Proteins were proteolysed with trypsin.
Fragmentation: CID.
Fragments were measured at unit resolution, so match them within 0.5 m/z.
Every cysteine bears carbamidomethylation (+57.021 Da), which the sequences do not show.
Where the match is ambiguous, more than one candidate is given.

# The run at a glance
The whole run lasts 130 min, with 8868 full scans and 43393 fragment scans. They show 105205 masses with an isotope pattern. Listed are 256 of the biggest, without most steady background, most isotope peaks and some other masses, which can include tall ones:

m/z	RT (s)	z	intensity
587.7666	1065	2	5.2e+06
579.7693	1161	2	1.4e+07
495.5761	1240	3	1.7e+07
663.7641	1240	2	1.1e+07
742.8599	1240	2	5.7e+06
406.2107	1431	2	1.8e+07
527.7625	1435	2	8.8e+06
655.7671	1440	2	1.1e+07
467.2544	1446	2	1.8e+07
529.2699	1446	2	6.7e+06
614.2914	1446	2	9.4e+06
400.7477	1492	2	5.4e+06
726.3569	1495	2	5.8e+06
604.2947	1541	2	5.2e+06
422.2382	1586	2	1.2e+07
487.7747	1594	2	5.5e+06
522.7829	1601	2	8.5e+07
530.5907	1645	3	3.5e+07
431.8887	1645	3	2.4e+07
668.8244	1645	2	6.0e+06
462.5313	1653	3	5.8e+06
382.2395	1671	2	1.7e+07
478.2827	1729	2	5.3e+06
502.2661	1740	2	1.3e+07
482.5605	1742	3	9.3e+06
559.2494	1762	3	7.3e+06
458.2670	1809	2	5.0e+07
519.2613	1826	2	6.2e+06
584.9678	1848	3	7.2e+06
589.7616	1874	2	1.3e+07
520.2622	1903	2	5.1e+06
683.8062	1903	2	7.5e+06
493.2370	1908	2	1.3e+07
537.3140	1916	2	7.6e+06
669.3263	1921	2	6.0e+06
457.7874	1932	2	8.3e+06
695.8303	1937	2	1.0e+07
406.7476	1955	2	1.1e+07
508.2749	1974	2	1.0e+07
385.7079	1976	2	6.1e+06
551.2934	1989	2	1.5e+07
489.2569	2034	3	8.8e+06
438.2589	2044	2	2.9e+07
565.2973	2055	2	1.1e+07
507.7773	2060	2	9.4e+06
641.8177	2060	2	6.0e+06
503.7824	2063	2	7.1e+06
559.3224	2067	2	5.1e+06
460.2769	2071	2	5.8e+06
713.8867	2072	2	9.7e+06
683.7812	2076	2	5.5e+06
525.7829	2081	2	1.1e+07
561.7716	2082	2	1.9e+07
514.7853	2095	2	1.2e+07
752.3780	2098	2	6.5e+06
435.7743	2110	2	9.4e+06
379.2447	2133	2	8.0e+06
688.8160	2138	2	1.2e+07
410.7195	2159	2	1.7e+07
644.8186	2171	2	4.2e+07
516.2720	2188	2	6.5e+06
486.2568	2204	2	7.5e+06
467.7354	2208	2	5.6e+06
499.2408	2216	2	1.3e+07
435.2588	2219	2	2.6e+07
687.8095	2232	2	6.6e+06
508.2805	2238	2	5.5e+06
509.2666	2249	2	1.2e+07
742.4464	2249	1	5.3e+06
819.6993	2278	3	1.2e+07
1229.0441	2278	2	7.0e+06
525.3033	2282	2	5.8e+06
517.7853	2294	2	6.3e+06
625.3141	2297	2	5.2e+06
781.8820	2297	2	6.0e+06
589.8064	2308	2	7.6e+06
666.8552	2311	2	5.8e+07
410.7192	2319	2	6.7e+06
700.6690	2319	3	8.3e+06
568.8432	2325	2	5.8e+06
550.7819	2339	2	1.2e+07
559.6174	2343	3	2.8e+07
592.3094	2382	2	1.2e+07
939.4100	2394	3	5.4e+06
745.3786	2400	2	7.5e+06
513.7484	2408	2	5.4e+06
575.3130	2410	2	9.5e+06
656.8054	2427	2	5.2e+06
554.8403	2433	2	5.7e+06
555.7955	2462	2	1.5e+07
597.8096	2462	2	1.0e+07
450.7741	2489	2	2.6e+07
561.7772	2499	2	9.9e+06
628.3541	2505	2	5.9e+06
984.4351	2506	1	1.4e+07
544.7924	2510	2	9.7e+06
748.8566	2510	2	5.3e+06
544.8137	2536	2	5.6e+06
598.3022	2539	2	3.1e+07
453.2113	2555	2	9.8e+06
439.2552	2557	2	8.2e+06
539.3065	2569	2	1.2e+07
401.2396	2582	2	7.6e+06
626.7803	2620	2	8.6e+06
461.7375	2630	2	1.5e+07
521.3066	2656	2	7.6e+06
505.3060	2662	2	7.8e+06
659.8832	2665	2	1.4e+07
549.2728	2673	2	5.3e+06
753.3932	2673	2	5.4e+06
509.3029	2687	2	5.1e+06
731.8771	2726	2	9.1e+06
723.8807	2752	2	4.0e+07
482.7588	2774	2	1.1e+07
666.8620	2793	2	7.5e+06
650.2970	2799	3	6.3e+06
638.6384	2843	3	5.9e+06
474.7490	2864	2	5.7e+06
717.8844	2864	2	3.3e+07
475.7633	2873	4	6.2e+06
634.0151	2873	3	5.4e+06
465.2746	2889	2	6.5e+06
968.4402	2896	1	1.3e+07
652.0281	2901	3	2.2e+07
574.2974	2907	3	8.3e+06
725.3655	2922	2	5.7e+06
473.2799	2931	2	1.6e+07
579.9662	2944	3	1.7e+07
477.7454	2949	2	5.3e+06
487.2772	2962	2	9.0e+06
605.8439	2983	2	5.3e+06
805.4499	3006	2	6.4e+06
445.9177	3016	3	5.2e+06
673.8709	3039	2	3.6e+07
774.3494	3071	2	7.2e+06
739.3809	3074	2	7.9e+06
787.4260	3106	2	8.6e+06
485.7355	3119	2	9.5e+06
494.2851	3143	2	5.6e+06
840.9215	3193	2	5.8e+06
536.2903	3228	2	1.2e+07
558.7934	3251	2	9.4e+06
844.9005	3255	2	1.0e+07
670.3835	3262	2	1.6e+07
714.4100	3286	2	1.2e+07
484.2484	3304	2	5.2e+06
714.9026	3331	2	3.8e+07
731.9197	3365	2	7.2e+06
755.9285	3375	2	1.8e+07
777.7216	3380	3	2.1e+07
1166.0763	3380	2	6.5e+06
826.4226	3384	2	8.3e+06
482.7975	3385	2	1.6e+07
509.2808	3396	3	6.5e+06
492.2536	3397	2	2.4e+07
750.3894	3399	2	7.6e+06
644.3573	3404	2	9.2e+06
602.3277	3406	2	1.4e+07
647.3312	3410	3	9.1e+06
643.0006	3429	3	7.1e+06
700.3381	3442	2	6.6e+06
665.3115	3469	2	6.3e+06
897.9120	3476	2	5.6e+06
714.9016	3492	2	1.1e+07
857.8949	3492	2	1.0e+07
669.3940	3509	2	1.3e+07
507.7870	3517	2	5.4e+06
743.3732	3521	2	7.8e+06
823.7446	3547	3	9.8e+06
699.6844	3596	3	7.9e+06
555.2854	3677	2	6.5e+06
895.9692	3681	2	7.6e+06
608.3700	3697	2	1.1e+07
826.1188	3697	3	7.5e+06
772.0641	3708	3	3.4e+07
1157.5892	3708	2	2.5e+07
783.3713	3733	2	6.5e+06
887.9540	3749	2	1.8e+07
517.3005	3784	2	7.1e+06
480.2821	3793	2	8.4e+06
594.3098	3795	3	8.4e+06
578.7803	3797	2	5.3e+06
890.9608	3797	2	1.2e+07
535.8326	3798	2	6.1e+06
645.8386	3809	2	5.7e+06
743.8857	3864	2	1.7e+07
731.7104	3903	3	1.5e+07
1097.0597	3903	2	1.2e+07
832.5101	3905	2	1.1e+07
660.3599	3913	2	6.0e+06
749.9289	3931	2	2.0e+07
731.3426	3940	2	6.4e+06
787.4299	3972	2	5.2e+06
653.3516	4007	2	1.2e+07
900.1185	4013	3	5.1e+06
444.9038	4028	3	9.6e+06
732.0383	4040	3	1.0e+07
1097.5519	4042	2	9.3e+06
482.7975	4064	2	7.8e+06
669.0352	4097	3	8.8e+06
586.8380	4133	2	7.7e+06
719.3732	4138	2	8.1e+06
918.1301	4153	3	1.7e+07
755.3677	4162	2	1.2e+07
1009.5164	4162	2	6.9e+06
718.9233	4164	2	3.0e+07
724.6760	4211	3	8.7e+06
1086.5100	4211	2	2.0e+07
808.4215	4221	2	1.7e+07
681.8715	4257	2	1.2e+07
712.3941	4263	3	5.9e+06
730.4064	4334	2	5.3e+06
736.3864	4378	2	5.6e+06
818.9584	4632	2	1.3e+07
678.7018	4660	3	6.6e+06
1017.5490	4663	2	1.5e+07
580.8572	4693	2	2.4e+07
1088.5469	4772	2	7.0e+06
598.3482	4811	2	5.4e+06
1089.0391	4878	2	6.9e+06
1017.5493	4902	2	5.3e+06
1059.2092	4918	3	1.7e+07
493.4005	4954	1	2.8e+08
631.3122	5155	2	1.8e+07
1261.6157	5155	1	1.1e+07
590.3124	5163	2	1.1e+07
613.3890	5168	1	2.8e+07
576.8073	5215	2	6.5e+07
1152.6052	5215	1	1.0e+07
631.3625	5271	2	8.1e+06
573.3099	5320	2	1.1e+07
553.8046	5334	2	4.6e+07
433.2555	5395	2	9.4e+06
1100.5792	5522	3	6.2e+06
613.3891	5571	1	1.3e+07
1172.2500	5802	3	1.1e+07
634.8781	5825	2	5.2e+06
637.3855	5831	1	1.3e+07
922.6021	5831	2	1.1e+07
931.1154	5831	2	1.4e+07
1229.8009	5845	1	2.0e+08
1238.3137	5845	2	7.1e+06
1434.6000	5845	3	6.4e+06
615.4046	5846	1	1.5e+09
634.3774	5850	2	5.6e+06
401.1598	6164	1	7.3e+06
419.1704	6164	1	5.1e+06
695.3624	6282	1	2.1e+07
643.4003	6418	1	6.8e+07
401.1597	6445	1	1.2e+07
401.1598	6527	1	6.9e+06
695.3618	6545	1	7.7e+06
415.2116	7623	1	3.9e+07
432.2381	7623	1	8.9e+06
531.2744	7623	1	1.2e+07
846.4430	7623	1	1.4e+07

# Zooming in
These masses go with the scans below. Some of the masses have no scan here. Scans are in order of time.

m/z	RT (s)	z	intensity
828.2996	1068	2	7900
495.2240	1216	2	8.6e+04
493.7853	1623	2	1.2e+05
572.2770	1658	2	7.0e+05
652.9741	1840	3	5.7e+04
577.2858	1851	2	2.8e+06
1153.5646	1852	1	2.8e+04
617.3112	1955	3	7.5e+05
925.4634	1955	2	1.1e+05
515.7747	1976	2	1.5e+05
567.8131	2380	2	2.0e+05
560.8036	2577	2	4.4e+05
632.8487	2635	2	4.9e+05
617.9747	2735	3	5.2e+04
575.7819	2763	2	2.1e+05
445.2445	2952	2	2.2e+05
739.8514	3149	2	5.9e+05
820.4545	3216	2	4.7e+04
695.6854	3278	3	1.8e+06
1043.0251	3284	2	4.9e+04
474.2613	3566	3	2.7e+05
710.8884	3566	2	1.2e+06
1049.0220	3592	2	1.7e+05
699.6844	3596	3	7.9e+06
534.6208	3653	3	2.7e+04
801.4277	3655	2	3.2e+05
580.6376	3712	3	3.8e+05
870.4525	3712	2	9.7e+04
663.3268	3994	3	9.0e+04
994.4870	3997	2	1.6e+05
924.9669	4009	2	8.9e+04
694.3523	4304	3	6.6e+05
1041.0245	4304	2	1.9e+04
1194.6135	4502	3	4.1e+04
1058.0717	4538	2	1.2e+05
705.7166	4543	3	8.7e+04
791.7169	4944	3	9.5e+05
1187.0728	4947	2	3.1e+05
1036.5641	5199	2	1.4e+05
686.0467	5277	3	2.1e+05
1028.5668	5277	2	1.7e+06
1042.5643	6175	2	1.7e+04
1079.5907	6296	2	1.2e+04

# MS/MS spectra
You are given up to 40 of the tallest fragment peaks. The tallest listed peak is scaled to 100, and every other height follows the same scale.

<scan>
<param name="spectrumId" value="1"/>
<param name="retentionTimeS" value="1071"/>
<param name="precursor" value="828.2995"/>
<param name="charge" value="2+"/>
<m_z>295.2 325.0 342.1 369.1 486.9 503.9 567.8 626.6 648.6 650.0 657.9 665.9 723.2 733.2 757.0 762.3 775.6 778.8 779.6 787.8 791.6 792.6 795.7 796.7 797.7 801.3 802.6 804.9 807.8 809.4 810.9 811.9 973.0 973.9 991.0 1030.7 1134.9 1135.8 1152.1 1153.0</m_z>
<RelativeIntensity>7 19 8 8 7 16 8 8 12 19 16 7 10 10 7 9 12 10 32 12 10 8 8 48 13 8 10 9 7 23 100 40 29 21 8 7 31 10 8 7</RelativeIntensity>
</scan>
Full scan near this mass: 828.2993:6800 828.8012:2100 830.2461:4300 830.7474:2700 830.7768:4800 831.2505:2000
Proposed peptide: unassigned

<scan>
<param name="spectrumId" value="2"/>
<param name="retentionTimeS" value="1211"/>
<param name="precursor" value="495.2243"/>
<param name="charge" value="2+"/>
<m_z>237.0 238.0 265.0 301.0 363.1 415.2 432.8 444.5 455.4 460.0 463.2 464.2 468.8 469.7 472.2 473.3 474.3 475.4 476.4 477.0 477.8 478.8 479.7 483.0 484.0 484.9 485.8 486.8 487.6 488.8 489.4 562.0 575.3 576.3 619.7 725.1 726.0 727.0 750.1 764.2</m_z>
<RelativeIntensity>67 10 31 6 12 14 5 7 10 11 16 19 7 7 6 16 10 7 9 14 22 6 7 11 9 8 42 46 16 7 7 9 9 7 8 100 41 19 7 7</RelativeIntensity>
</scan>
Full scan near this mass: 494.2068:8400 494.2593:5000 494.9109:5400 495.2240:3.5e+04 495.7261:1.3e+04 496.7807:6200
Proposed peptide: TYYM[Oxidation]GGPGK
Chance of being right: 0.98
Competing matches: none close
Labelled peaks: y3 = 301.0, y5 = 415.2, y6 = 562.0, y7 = 725.1, y7^2 = 363.1, b2 = 265.0, a2 = 237.0, p-H2O^2 = 485.8, y7+i = 726.0

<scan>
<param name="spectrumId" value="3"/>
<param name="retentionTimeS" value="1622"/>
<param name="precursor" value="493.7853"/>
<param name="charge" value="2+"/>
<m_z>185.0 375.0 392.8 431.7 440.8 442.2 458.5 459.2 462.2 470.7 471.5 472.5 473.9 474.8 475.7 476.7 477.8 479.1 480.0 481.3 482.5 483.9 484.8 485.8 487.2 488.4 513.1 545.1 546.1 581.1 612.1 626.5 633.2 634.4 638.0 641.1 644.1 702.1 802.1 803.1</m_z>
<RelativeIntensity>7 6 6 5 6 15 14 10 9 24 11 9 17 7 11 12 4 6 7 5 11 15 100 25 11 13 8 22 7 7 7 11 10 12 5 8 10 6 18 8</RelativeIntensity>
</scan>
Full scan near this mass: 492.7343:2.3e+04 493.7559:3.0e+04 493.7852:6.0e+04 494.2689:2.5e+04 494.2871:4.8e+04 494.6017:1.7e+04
Proposed peptide: IASAVAVEAR
Chance of being right: 0.99
Competing matches: none close
Labelled peaks: y3 = 375.0, y4 = 473.9, y5 = 545.1, y6 = 644.1, y8 = 802.1, b2 = 185.0, b5 = 442.2, b6 = 513.1, b7 = 612.1, p-H2O^2 = 484.8, y4+i = 474.8, y5+i = 546.1, y8+i = 803.1

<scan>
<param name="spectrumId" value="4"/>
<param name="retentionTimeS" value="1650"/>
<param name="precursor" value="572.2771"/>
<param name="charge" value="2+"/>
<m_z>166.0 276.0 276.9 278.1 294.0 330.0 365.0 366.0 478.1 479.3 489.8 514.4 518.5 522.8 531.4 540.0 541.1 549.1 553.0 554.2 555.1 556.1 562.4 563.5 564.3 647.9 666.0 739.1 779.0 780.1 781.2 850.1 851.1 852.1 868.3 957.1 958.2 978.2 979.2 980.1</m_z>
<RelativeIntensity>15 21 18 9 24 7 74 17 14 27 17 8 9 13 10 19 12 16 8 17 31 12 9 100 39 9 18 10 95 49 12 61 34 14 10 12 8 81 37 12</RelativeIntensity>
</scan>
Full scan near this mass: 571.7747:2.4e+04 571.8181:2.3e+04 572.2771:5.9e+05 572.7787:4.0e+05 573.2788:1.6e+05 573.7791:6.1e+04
Proposed peptide: VSGGDHILAQM[Oxidation]
Chance of being right: 0.99
Competing matches: none close
Labelled peaks: y1 = 166.0, y2 = 294.0, y3 = 365.0, y4 = 478.1, y9 = 957.1, y9^2 = 479.3, y10^2 = 522.8, b6 = 553.0, b7 = 666.0, b8 = 779.0, b9 = 850.1, b10 = 978.2, b10^2 = 489.8, y2-H2O = 276.0, p-H2O^2 = 563.5, y3+i = 366.0, b8+i = 780.1, b9+i = 851.1, y9+i = 958.2, b10+i = 979.2

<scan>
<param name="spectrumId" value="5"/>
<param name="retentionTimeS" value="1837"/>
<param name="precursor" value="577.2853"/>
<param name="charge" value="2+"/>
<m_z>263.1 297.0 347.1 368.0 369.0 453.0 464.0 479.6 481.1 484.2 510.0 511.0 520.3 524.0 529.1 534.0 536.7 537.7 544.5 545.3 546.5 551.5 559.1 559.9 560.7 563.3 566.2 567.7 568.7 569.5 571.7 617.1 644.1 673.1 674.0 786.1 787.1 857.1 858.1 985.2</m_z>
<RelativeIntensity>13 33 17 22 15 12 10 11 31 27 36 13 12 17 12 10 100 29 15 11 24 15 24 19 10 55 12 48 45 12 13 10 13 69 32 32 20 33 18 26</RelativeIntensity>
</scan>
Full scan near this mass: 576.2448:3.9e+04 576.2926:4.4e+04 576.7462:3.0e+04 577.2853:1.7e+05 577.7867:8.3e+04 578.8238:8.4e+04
Proposed peptide: PAQALYYGDR
Chance of being right: 0.99
Competing matches: none close
Labelled peaks: y3 = 347.1, y4 = 510.0, y5 = 673.1, y6 = 786.1, y7 = 857.1, y8 = 985.2, b3 = 297.0, b4 = 368.0, b5 = 481.1, b6 = 644.1, b5-NH3 = 464.0, y4+i = 511.0, y5+i = 674.0, y6+i = 787.1, y7+i = 858.1

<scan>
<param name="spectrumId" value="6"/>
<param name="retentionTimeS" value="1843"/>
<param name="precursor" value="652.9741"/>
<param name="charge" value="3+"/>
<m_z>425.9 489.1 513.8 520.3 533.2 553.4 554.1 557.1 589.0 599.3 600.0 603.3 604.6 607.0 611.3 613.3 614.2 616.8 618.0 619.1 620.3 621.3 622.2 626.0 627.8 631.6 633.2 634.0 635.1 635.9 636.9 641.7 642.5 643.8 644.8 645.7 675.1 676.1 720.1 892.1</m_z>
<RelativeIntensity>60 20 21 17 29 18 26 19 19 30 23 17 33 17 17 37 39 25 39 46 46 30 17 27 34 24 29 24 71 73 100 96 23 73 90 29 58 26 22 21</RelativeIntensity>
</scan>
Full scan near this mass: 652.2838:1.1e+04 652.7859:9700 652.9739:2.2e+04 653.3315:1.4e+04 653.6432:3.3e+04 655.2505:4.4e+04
Proposed peptide: LQHDLITAM[Oxidation]NEGEEANR
Chance of being right: 0.65
Competing matches: another sequence or form [0.35]
Labelled peaks: y4 = 489.1, y6 = 675.1, y9^2 = 533.2, y11^2 = 619.1, b9^2 = 520.3, b11^2 = 641.7, b16^2 = 892.1

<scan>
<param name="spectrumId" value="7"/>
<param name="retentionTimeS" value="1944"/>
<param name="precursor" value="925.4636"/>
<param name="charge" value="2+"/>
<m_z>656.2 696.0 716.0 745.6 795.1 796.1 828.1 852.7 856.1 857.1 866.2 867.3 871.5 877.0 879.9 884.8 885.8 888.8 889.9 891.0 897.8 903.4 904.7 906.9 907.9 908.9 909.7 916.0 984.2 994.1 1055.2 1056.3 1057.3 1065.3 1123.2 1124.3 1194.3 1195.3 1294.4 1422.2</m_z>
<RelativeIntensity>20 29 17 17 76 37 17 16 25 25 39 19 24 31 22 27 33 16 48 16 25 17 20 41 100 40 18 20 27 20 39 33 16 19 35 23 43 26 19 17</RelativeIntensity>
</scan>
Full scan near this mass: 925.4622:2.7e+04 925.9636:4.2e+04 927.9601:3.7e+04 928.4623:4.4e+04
Proposed peptide: AKDIEVAEQAPEYSATK
Chance of being right: 0.99
Competing matches: none close
Labelled peaks: y7 = 795.1, y8 = 866.2, y9 = 994.1, y10 = 1123.2, y11 = 1194.3, y13 = 1422.2, y16^2 = 889.9, b6 = 656.2, b8 = 856.1, b9 = 984.2, b10 = 1055.2, a8 = 828.1, p-H2O^2 = 916.0, y7+i = 796.1, y8+i = 867.3, b10+i = 1056.3, y10+i = 1124.3, y11+i = 1195.3

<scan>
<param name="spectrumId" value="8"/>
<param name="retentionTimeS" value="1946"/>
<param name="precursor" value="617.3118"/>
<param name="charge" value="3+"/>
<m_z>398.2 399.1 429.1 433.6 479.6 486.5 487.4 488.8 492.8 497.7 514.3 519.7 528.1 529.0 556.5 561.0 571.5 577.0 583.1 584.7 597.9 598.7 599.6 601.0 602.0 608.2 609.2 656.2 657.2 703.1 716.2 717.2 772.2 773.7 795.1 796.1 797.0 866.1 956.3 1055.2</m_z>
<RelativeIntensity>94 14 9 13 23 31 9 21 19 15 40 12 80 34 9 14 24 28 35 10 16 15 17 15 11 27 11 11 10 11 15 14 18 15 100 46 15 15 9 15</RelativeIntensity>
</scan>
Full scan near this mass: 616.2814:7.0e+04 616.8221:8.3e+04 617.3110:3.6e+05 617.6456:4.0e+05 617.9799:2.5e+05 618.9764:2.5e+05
The same neutral mass as scan 7, in a different charge state and at about the same time. Shared peaks include that scan's b6, b10, y7 and y8.
Proposed peptide: AKDIEVAEQAPEYSATK
Chance of being right: 0.90
Competing matches: none close
Labelled peaks: y7 = 795.1, y7^2 = 398.2, y8 = 866.1, y8^2 = 433.6, y9^2 = 497.7, y11^2 = 597.9, b6 = 656.2, b9^2 = 492.8, b10 = 1055.2, b10^2 = 528.1, b11^2 = 577.0, y7+i = 796.1

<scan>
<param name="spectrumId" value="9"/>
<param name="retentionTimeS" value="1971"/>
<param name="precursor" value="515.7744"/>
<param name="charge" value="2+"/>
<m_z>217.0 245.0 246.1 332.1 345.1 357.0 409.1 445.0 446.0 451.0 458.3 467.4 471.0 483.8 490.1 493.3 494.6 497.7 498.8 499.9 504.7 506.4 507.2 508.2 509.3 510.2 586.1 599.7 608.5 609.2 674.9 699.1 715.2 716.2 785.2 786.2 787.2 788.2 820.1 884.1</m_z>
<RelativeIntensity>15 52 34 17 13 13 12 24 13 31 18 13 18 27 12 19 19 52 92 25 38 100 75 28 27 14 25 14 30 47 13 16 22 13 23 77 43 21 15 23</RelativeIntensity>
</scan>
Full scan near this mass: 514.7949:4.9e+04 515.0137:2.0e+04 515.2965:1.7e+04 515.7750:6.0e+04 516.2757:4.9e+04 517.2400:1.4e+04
Proposed peptide: DEAEQLVVK
Chance of being right: 0.99
Competing matches: none close
Labelled peaks: y3 = 345.1, y5 = 586.1, y6 = 715.2, y7 = 786.2, b2 = 245.0, b4 = 445.0, b7 = 785.2, b8 = 884.1, a2 = 217.0, y4 or y8^2 = 458.3, p-H2O^2 = 506.4, y6+i = 716.2, y7+i = 787.2

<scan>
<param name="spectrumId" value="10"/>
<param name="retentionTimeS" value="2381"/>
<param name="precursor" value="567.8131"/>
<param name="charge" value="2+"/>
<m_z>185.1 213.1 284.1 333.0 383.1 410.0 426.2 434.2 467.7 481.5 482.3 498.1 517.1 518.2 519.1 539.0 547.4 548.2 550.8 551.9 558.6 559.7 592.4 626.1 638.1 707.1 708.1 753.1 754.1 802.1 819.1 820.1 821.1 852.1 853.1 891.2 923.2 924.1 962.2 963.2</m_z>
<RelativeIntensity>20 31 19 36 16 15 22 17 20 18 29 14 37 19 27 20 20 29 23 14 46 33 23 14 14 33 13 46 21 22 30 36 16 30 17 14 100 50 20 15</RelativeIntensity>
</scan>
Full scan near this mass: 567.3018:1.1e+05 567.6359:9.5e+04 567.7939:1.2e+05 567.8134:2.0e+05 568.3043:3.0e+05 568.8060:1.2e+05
Proposed peptide: TAAALCLTSVK
Chance of being right: 0.99
Competing matches: none close
Labelled peaks: y3 = 333.0, y4 = 434.2, y6 = 707.1, y7 = 820.1, y8 = 891.2, y9 = 962.2, y9^2 = 481.5, y10^2 = 517.1, b8 = 802.1, b5-H2O = 410.0, p-H2O^2 = 558.6, y6+i = 708.1, y7+i = 821.1, y9+i = 963.2

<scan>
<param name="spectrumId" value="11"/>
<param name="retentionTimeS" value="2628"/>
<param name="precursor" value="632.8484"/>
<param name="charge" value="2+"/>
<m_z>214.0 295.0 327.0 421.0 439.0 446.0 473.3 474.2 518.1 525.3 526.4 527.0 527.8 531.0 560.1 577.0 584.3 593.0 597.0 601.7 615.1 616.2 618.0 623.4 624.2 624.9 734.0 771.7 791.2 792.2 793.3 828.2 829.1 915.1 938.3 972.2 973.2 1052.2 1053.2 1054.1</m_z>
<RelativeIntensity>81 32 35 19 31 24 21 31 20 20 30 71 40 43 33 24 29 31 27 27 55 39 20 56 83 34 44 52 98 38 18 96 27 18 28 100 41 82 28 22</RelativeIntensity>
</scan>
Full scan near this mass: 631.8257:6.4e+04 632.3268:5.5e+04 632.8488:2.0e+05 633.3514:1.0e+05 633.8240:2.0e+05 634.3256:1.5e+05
Proposed peptide: IVNFGSSSVNIK
Chance of being right: 0.99
Competing matches: none close
Labelled peaks: y4 = 473.3, y5 = 560.1, y7 = 734.0, y8 = 791.2, y9 = 938.3, y10 = 1052.2, b3 = 327.0, b4 = 474.2, b5 = 531.0, b6 = 618.0, a4 = 446.0, p-H2O^2 = 623.4, y10+i = 1053.2

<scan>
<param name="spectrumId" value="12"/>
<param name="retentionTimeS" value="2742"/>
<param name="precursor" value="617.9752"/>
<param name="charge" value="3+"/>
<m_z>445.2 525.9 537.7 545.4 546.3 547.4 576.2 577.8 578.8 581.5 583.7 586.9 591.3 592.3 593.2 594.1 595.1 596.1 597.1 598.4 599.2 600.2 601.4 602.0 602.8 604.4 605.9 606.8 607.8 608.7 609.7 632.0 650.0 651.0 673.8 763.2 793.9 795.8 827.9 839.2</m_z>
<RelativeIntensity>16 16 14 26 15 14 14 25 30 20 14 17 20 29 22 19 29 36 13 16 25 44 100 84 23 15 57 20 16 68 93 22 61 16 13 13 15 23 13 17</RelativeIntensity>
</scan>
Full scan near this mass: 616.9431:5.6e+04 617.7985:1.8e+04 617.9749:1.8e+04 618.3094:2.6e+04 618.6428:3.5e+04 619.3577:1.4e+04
Proposed peptide: KEDVAQAALYLGSDESR
Chance of being right: 0.90
Competing matches: none close
Labelled peaks: y6 = 650.0, y7 = 763.2, y11^2 = 591.3, b10^2 = 545.4, b11^2 = 602.0, b15^2 = 795.8, y6+i = 651.0

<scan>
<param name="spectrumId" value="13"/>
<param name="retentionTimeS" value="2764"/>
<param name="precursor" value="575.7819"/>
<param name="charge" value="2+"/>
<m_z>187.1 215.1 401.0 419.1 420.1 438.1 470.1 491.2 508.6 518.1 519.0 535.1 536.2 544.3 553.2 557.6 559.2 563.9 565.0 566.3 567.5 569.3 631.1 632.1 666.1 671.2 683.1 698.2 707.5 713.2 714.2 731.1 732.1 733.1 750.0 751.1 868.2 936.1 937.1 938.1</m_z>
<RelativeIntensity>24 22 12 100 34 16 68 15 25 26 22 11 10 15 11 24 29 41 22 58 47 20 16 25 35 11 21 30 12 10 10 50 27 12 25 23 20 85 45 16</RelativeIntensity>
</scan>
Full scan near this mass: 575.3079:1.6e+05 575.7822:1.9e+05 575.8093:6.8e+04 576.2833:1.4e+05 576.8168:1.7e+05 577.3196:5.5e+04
Proposed peptide: TLGEWSGLCK
Chance of being right: 0.90
Competing matches: none close
Labelled peaks: y5 = 563.9, y6 = 750.0, y8 = 936.1, b2 = 215.1, b4 = 401.0, b7 = 731.1, b7-H2O = 713.2, a2 = 187.1, p-H2O^2 = 566.3, b7+i = 732.1, y8+i = 937.1

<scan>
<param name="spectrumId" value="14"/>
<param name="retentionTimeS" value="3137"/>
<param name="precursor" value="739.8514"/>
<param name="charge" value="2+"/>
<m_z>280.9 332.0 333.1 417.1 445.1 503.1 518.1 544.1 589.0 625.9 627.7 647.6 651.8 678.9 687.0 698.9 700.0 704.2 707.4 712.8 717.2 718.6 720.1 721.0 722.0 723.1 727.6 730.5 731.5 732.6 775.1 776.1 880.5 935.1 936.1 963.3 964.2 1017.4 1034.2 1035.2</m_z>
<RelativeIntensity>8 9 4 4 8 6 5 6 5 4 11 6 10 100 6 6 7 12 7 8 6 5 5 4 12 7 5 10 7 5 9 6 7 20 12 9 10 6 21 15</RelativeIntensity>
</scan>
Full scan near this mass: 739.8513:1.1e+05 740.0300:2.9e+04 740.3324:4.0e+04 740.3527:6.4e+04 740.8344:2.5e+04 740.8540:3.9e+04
Proposed peptide: SPFIVCADADIDR
Chance of being right: 0.99
Competing matches: none close
Labelled peaks: y4 = 518.1, y5 = 589.0, y8 = 935.1, y9 = 1034.2, y11^2 = 647.6, b3 = 332.0, b4 = 445.1, b5 = 544.1, y9-NH3 = 1017.4, a4 = 417.1, y6 or b6 = 704.2, y7 or b7 = 775.1, p-H2O^2 = 730.5, y8+i = 936.1, y9+i = 1035.2

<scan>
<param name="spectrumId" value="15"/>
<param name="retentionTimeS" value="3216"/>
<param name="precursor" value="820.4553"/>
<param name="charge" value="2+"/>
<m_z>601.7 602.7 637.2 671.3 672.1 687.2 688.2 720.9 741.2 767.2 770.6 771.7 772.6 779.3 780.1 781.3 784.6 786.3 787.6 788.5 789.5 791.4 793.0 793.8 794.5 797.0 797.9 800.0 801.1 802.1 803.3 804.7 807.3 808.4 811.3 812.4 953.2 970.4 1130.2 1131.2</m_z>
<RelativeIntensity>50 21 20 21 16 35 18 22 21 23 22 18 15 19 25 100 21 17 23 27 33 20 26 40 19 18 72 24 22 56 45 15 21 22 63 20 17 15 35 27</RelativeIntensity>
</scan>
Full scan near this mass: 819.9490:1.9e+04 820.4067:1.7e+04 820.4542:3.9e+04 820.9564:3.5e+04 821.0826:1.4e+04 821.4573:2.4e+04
Proposed peptide: LLAVLGGNTNPSAGDLK
Chance of being right: 0.35
Competing matches: another sequence or form [0.65]
Labelled peaks: y7 = 687.2, y12 = 1130.2, b10 = 953.2, p-H2O^2 = 811.3, y7+i = 688.2, y12+i = 1131.2

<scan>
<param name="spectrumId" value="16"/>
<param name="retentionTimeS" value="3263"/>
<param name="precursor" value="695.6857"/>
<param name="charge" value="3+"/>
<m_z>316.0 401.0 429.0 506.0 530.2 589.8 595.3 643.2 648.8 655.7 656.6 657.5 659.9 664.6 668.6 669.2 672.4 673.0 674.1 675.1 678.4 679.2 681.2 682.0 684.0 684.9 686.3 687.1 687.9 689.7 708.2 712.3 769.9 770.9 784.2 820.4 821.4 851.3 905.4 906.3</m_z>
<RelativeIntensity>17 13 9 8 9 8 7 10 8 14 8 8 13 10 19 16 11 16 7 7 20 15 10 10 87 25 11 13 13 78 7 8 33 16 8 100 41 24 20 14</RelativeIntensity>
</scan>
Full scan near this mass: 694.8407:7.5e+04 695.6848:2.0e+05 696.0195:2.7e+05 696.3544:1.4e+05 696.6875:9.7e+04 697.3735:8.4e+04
Proposed peptide: QM[Oxidation]GLTDQDIVALSGGHTLGR
Chance of being right: 0.90
Competing matches: none close
Labelled peaks: y13^2 = 648.8, y14^2 = 712.3, y15^2 = 769.9, b3-NH3 = 316.0, b5-NH3 = 530.2, y16^2 or b16^2 = 820.4, b8 or y18^2 = 905.4, p-H2O^3 = 689.7

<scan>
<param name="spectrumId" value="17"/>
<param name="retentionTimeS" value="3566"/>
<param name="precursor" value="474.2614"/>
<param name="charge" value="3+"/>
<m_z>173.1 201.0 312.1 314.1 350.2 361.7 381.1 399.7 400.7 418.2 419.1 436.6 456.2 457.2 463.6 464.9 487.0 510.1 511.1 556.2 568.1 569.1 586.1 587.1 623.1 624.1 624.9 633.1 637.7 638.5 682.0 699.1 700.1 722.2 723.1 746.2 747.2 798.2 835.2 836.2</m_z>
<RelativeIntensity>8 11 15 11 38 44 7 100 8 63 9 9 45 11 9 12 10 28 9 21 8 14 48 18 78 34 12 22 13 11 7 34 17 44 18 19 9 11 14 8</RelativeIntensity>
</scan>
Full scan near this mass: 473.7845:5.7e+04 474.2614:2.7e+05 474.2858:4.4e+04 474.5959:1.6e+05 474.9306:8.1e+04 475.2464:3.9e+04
Proposed peptide: TANEAVLVIEAYK
Chance of being right: 0.99
Competing matches: none close
Labelled peaks: y3 = 381.1, y4 = 510.1, y5 = 623.1, y5^2 = 312.1, y6 = 722.2, y6^2 = 361.7, y7 = 835.2, y7^2 = 418.2, b2 = 173.1, b5 = 487.0, b6 = 586.1, b7 = 699.1, b7^2 = 350.2, b8 = 798.2, b8^2 = 399.7, b9^2 = 456.2, b11^2 = 556.2, b12^2 = 637.7, b6-H2O = 568.1, b6-NH3 = 569.1, b7-NH3 = 682.0, y4+i = 511.1, b6+i = 587.1, y5+i = 624.1, b7+i = 700.1, y6+i = 723.1, y7+i = 836.2

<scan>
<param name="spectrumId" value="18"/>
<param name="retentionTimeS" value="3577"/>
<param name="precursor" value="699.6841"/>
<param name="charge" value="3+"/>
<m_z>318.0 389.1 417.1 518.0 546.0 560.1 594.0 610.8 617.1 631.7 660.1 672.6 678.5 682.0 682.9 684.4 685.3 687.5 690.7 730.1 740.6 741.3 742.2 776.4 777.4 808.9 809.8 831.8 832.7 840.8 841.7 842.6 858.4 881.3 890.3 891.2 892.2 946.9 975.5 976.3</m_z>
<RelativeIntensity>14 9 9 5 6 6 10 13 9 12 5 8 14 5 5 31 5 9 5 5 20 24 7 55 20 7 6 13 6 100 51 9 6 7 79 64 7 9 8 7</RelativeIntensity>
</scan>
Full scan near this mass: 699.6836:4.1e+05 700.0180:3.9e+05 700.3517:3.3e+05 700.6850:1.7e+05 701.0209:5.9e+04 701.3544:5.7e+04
Proposed peptide: FGIVEALM[Oxidation]TTVHSM[Oxidation]TATQK
Chance of being right: 0.99
Competing matches: none close
Labelled peaks: y10^2 = 560.1, y11^2 = 610.8, y12^2 = 684.4, y13^2 = 741.3, y14^2 = 776.4, y15^2 = 840.8, y16^2 = 890.3, y16^3 = 594.0, y17^2 = 946.9, y17^3 = 631.7, y18^2 = 975.5, b3 = 318.0, b4 = 417.1, b5 = 546.0, b6 = 617.1, b7 = 730.1, y15-H2O^2 = 831.8, y16-H2O^2 = 881.3, a4 = 389.1

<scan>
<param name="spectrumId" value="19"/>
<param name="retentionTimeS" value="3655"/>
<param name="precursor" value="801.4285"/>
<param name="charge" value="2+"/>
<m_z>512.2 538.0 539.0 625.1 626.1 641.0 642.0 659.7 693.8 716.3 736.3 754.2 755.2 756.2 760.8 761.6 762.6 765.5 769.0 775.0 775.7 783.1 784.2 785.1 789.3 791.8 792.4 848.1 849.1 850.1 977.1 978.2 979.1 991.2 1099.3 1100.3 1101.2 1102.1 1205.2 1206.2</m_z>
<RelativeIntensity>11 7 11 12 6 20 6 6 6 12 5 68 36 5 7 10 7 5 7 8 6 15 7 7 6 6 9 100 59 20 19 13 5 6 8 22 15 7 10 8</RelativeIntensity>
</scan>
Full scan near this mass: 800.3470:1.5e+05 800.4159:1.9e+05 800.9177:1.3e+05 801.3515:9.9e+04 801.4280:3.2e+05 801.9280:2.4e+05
Proposed peptide: AVLIDLEPGTM[Oxidation]DALK
Chance of being right: 0.98
Competing matches: none close
Labelled peaks: y8 = 848.1, y9 = 977.1, y11 = 1205.2, y12^2 = 659.7, y13^2 = 716.3, b5 = 512.2, b6 = 625.1, b7 = 754.2, b7-H2O = 736.3, b10-H2O = 991.2, p-H2O^2 = 792.4, b6+i = 626.1, b7+i = 755.2, y8+i = 849.1, y9+i = 978.2, y11+i = 1206.2

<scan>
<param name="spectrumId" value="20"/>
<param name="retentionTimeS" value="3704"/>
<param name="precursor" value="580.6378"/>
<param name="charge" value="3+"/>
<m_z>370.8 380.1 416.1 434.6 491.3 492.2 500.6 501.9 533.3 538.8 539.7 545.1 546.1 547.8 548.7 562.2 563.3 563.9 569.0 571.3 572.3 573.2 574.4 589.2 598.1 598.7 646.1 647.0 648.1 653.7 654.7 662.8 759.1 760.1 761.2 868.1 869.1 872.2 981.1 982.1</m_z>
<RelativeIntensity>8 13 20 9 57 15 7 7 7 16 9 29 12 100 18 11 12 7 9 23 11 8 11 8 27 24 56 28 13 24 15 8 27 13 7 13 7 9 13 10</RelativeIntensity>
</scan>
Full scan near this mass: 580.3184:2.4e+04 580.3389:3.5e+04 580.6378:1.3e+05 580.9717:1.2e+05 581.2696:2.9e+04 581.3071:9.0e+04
Proposed peptide: HLNLDFQLITEPDGK
Chance of being right: 0.99
Competing matches: none close
Labelled peaks: y4 = 416.1, y5 = 545.1, y6 = 646.1, y7 = 759.1, y7^2 = 380.1, y8 = 872.2, y9^2 = 500.6, b7 = 868.1, b7^2 = 434.6, b8 = 981.1, b8^2 = 491.3, b9^2 = 547.8, b10^2 = 598.1, b11^2 = 662.8, b10-H2O^2 = 589.2, b11-H2O^2 = 653.7, y5+i = 546.1, y6+i = 647.0, y7+i = 760.1, b7+i = 869.1

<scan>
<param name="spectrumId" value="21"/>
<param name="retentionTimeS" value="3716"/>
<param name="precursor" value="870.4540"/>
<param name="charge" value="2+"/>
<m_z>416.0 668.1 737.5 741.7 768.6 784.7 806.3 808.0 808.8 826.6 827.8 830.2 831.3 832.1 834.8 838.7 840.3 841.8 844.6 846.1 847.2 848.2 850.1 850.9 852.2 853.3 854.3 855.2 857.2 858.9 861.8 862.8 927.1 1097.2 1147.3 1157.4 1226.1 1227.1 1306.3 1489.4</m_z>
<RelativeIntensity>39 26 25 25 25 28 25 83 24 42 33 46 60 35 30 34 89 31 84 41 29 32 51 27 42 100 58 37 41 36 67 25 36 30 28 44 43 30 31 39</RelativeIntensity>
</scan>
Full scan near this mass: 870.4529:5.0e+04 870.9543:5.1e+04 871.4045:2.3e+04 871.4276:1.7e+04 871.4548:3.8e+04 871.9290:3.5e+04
Proposed peptide: HLNLDFQLITEPDGK
Chance of being right: 0.90
Competing matches: none close
Labelled peaks: p-H2O^2 = 861.8

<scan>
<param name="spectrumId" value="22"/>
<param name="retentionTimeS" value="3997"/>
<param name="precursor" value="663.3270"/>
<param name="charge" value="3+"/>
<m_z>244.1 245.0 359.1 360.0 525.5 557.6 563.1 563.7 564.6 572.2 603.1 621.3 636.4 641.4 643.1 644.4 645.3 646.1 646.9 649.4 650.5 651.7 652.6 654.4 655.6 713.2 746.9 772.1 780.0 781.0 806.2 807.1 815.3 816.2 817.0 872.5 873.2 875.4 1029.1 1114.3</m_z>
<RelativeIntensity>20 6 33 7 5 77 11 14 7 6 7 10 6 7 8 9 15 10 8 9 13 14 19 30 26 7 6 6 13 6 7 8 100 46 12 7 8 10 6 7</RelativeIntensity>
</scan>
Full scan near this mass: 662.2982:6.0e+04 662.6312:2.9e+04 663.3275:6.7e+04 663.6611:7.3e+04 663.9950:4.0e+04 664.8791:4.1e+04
Proposed peptide: TENQDAIDAAIVGM[Oxidation]LADPK
Chance of being right: 0.90
Competing matches: none close
Labelled peaks: y2 = 244.1, y3 = 359.1, b12^2 = 621.3, b15^2 = 780.0, b16^2 = 815.3, b17^2 = 873.2, b11-H2O^2 = 563.1, y3+i = 360.0

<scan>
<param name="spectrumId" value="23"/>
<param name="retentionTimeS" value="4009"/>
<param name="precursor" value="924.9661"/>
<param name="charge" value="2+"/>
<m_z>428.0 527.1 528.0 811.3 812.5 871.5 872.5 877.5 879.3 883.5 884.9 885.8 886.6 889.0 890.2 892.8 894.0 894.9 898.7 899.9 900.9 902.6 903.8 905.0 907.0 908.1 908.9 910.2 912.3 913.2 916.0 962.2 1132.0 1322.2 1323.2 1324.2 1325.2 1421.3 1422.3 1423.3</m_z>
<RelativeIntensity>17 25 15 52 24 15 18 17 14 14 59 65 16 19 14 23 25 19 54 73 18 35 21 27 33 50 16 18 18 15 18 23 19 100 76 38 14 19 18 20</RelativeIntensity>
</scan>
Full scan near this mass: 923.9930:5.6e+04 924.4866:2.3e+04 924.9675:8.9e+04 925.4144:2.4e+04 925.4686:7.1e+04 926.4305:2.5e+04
Proposed peptide: [Acetyl]-ATGRVGDGGYNPHPRPR
Chance of being right: 0.90
Competing matches: none close
Labelled peaks: y12 = 1322.2, b5 = 527.1, y3 or b4 = 428.0, y13 or b14 = 1421.3, p-H2O^2 = 916.0, y12+i = 1323.2

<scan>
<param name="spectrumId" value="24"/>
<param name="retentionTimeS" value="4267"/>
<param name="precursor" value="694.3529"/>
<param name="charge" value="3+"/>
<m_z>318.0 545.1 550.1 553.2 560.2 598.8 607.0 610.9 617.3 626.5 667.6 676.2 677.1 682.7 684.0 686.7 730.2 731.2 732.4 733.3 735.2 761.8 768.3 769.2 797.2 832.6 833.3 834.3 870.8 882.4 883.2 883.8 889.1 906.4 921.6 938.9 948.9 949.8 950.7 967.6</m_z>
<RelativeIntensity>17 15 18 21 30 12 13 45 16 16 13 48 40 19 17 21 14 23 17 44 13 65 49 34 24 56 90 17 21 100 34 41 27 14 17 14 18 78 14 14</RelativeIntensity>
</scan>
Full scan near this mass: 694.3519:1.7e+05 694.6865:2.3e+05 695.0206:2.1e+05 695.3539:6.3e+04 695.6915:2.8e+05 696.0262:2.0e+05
Compared with scan 18, this peptide measures about 15.99 Da lighter. Shared peaks include scan 18's b3, b6, y10^2 and y11^2. Moved by the same mass, divided by the ion's charge: scan 18's y12^2 to 676.2, y13^2 to 733.3, y14^2 to 768.3, y16^2 to 882.4, y17^2 to 938.9.
Proposed peptide: FGIVEALMTTVHSM[Oxidation]TATQK
Chance of being right: 0.95
Competing matches: none close
Labelled peaks: y10^2 = 560.2, y11^2 = 610.9, y12^2 = 676.2, y13^2 = 733.3, y14^2 = 768.3, y15^2 = 833.3, y16^2 = 882.4, y17^2 = 938.9, y17^3 = 626.5, y18^2 = 967.6, b3 = 318.0, b6 = 617.3

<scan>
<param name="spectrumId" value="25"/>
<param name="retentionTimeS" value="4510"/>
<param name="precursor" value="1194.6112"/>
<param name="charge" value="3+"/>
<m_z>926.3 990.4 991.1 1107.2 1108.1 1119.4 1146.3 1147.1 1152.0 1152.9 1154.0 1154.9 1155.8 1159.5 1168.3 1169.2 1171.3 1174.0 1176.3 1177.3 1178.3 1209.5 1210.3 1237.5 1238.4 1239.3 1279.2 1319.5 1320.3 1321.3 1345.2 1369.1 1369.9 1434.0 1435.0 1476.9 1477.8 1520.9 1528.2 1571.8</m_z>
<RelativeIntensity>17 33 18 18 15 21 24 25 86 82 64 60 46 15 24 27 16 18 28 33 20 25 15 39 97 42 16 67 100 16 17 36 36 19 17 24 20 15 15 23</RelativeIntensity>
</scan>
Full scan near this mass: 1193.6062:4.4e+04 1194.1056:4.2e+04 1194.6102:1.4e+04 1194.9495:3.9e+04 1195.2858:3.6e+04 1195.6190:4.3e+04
Proposed peptide: unassigned

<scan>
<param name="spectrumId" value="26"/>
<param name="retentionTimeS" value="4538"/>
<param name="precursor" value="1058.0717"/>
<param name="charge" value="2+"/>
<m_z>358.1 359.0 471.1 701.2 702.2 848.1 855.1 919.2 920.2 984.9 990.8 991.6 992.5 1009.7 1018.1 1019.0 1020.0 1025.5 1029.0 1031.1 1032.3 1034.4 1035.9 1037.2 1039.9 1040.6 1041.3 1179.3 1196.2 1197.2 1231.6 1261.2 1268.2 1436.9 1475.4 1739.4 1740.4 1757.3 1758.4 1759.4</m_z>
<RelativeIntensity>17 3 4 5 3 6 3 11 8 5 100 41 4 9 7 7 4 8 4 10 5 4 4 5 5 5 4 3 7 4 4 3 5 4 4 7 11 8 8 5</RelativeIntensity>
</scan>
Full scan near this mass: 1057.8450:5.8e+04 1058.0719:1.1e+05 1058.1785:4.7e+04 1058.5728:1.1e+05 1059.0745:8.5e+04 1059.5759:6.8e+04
Proposed peptide: VQVLAESGADLIAFETIPNK
Chance of being right: 0.90
Competing matches: none close
Labelled peaks: y3 = 358.1, y4 = 471.1, y6 = 701.2, y7 = 848.1, y8 = 919.2, y14 = 1475.4, b9 = 855.1, b12-NH3 = 1179.3, y3+i = 359.0, y8+i = 920.2

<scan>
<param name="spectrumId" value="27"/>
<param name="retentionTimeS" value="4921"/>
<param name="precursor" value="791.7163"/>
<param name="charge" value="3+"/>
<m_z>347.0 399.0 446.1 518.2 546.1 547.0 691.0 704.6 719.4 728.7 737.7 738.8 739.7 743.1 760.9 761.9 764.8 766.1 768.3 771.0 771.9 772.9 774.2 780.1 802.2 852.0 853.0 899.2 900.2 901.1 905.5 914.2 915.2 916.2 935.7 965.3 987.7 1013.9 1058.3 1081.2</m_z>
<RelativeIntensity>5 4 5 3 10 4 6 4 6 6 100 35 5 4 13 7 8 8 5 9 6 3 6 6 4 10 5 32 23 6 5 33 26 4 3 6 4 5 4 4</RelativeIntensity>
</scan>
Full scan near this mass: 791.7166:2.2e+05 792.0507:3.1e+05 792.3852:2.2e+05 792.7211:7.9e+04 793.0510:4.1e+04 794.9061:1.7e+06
Proposed peptide: LVWFPGAQPPEWLDGSM[Oxidation]VGDR
Chance of being right: 0.99
Competing matches: none close
Labelled peaks: y3 = 347.0, y4 = 446.1, y8 = 852.0, y9 = 965.3, y13^2 = 737.7, y17^2 = 914.2, b3 = 399.0, b4 = 546.1, b7 = 771.0, b8 = 899.2, b18^2 = 1013.9, b4+i = 547.0, y8+i = 853.0, b8+i = 900.2

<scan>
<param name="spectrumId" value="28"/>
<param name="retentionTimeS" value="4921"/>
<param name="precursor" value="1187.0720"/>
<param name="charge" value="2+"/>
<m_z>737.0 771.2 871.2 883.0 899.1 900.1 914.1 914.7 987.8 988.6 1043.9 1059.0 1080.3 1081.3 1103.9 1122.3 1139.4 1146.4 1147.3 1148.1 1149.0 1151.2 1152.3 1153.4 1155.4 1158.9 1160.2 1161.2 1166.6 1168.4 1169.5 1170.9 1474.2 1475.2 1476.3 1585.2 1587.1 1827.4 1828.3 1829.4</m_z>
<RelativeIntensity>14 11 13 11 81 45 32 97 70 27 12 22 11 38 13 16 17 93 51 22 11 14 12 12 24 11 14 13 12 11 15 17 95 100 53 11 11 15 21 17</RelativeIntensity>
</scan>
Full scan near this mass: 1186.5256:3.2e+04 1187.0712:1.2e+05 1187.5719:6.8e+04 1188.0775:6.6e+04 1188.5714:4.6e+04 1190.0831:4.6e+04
The same neutral mass as scan 27, at another charge and at about the same time. Shared peaks include that scan's b7, b8 and y17^2.
Proposed peptide: LVWFPGAQPPEWLDGSM[Oxidation]VGDR
Chance of being right: 0.90
Competing matches: none close
Labelled peaks: y7 = 737.0, y10 = 1151.2, y13 = 1474.2, y17 = 1827.4, y17^2 = 914.7, y18^2 = 987.8, y19^2 = 1081.3, b7 = 771.2, b8 = 899.1, a8 = 871.2, b8+i = 900.1, y10+i = 1152.3, y13+i = 1475.2, y17+i = 1828.3

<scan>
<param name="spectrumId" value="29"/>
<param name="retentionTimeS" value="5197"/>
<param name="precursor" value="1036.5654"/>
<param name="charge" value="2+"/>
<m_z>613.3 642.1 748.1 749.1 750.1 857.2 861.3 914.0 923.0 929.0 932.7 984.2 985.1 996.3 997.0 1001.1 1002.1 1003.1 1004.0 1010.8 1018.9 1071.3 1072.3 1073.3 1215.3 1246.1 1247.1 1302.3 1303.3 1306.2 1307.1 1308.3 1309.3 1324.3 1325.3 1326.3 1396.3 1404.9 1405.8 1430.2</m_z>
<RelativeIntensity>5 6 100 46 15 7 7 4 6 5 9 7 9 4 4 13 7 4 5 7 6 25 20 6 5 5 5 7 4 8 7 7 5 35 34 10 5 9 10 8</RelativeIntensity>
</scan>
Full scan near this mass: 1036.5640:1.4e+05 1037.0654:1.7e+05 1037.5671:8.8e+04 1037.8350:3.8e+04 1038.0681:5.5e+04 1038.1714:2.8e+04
Proposed peptide: NLLW[Oxidation]VQSGSPLIPLSEFR
Chance of being right: 0.35
Competing matches: another sequence or form [0.65]
Labelled peaks: y6 = 748.1, y7 = 861.3, y9 = 1071.3, y11 = 1215.3, y12 = 1302.3, b5 = 642.1, b7 = 857.2, b9 = 1001.1, b12 = 1324.3, b9-NH3 = 984.2, y6+i = 749.1, b9+i = 1002.1, y9+i = 1072.3, y12+i = 1303.3, b12+i = 1325.3

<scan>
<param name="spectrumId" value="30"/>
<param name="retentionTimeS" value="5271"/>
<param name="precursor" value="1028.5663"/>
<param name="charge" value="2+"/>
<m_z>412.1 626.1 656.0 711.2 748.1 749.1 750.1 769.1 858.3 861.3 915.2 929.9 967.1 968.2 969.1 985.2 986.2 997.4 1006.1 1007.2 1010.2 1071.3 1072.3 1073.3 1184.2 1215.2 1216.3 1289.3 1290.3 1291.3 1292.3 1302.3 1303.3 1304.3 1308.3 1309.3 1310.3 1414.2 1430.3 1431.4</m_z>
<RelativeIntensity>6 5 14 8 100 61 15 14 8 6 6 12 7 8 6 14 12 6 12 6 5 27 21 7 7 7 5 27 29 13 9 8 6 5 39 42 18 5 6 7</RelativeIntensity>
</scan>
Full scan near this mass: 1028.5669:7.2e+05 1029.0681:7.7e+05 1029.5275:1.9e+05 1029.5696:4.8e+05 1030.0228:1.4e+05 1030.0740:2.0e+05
Proposed peptide: NLLWVQSGSPLIPLSEFR
Chance of being right: 0.90
Competing matches: none close
Labelled peaks: y6 = 748.1, y7 = 861.3, y9 = 1071.3, y11 = 1215.2, y12 = 1302.3, y13 = 1430.3, y15^2 = 858.3, b5 = 626.1, b9 = 985.2, b12 = 1308.3, b9-H2O = 967.1, b9-NH3 = 968.2, b12-H2O = 1290.3, y6+i = 749.1, b9-NH3+i = 969.1, y9+i = 1072.3, y11+i = 1216.3, b12-H2O+i = 1291.3, y12+i = 1303.3, y13+i = 1431.4

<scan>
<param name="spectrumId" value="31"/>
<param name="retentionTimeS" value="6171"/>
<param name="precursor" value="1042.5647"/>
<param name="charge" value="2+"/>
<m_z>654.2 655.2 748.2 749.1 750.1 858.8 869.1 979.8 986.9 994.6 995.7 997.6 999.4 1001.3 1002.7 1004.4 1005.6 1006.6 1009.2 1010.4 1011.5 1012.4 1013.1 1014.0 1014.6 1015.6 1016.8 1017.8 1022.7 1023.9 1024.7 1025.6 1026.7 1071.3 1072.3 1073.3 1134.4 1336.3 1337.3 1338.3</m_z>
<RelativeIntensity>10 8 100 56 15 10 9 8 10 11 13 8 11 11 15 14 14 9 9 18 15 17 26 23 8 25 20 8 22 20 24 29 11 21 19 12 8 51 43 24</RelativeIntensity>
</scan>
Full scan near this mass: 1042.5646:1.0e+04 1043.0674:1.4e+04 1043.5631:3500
Proposed peptide: unassigned

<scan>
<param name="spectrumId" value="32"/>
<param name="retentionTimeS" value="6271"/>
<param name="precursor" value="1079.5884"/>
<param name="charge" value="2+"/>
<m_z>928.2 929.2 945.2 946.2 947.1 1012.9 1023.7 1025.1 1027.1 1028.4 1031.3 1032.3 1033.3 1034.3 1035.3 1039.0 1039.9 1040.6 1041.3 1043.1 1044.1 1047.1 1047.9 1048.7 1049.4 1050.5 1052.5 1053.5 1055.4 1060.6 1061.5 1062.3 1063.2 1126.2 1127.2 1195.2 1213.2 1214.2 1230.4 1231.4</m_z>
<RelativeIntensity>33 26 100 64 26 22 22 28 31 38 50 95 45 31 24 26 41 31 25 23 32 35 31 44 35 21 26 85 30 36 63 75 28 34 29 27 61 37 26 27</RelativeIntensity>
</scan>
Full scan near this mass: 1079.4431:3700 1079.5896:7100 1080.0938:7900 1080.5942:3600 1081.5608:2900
Proposed peptide: no reliable match

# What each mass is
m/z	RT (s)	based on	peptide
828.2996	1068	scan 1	unknown
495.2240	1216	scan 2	TYYM[Oxidation]GGPGK
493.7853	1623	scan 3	IASAVAVEAR
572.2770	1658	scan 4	VSGGDHILAQM[Oxidation]
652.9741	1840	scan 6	LQHDLITAM[Oxidation]NEGEEANR (uncertain)
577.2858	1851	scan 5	PAQALYYGDR
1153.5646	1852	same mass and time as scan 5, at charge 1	PAQALYYGDR
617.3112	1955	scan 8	AKDIEVAEQAPEYSATK
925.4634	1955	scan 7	AKDIEVAEQAPEYSATK
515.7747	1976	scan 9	DEAEQLVVK
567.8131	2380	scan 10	TAAALCLTSVK
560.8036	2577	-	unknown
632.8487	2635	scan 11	IVNFGSSSVNIK
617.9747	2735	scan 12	KEDVAQAALYLGSDESR
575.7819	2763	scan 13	TLGEWSGLCK
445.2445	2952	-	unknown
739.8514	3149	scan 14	SPFIVCADADIDR
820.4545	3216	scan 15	LLAVLGGNTNPSAGDLK (only a guess)
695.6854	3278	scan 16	QM[Oxidation]GLTDQDIVALSGGHTLGR
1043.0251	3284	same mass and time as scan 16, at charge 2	QM[Oxidation]GLTDQDIVALSGGHTLGR
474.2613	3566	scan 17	TANEAVLVIEAYK
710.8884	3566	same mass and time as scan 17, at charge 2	TANEAVLVIEAYK
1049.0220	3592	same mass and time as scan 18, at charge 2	FGIVEALM[Oxidation]TTVHSM[Oxidation]TATQK
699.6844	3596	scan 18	FGIVEALM[Oxidation]TTVHSM[Oxidation]TATQK
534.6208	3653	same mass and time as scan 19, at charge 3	AVLIDLEPGTM[Oxidation]DALK
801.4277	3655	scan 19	AVLIDLEPGTM[Oxidation]DALK
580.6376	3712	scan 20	HLNLDFQLITEPDGK
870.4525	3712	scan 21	HLNLDFQLITEPDGK
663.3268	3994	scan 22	TENQDAIDAAIVGM[Oxidation]LADPK
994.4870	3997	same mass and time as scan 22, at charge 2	TENQDAIDAAIVGM[Oxidation]LADPK
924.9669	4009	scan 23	[Acetyl]-ATGRVGDGGYNPHPRPR
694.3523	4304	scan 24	FGIVEALMTTVHSM[Oxidation]TATQK
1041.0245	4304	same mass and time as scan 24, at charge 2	FGIVEALMTTVHSM[Oxidation]TATQK
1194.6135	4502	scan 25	unknown
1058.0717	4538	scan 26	VQVLAESGADLIAFETIPNK
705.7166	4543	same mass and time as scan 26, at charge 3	VQVLAESGADLIAFETIPNK
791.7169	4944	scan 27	LVWFPGAQPPEWLDGSM[Oxidation]VGDR
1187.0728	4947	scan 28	LVWFPGAQPPEWLDGSM[Oxidation]VGDR
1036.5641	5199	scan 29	NLLW[Oxidation]VQSGSPLIPLSEFR (only a guess)
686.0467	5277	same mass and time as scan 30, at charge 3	NLLWVQSGSPLIPLSEFR
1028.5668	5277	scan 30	NLLWVQSGSPLIPLSEFR
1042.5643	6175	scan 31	unknown
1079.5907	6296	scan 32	unknown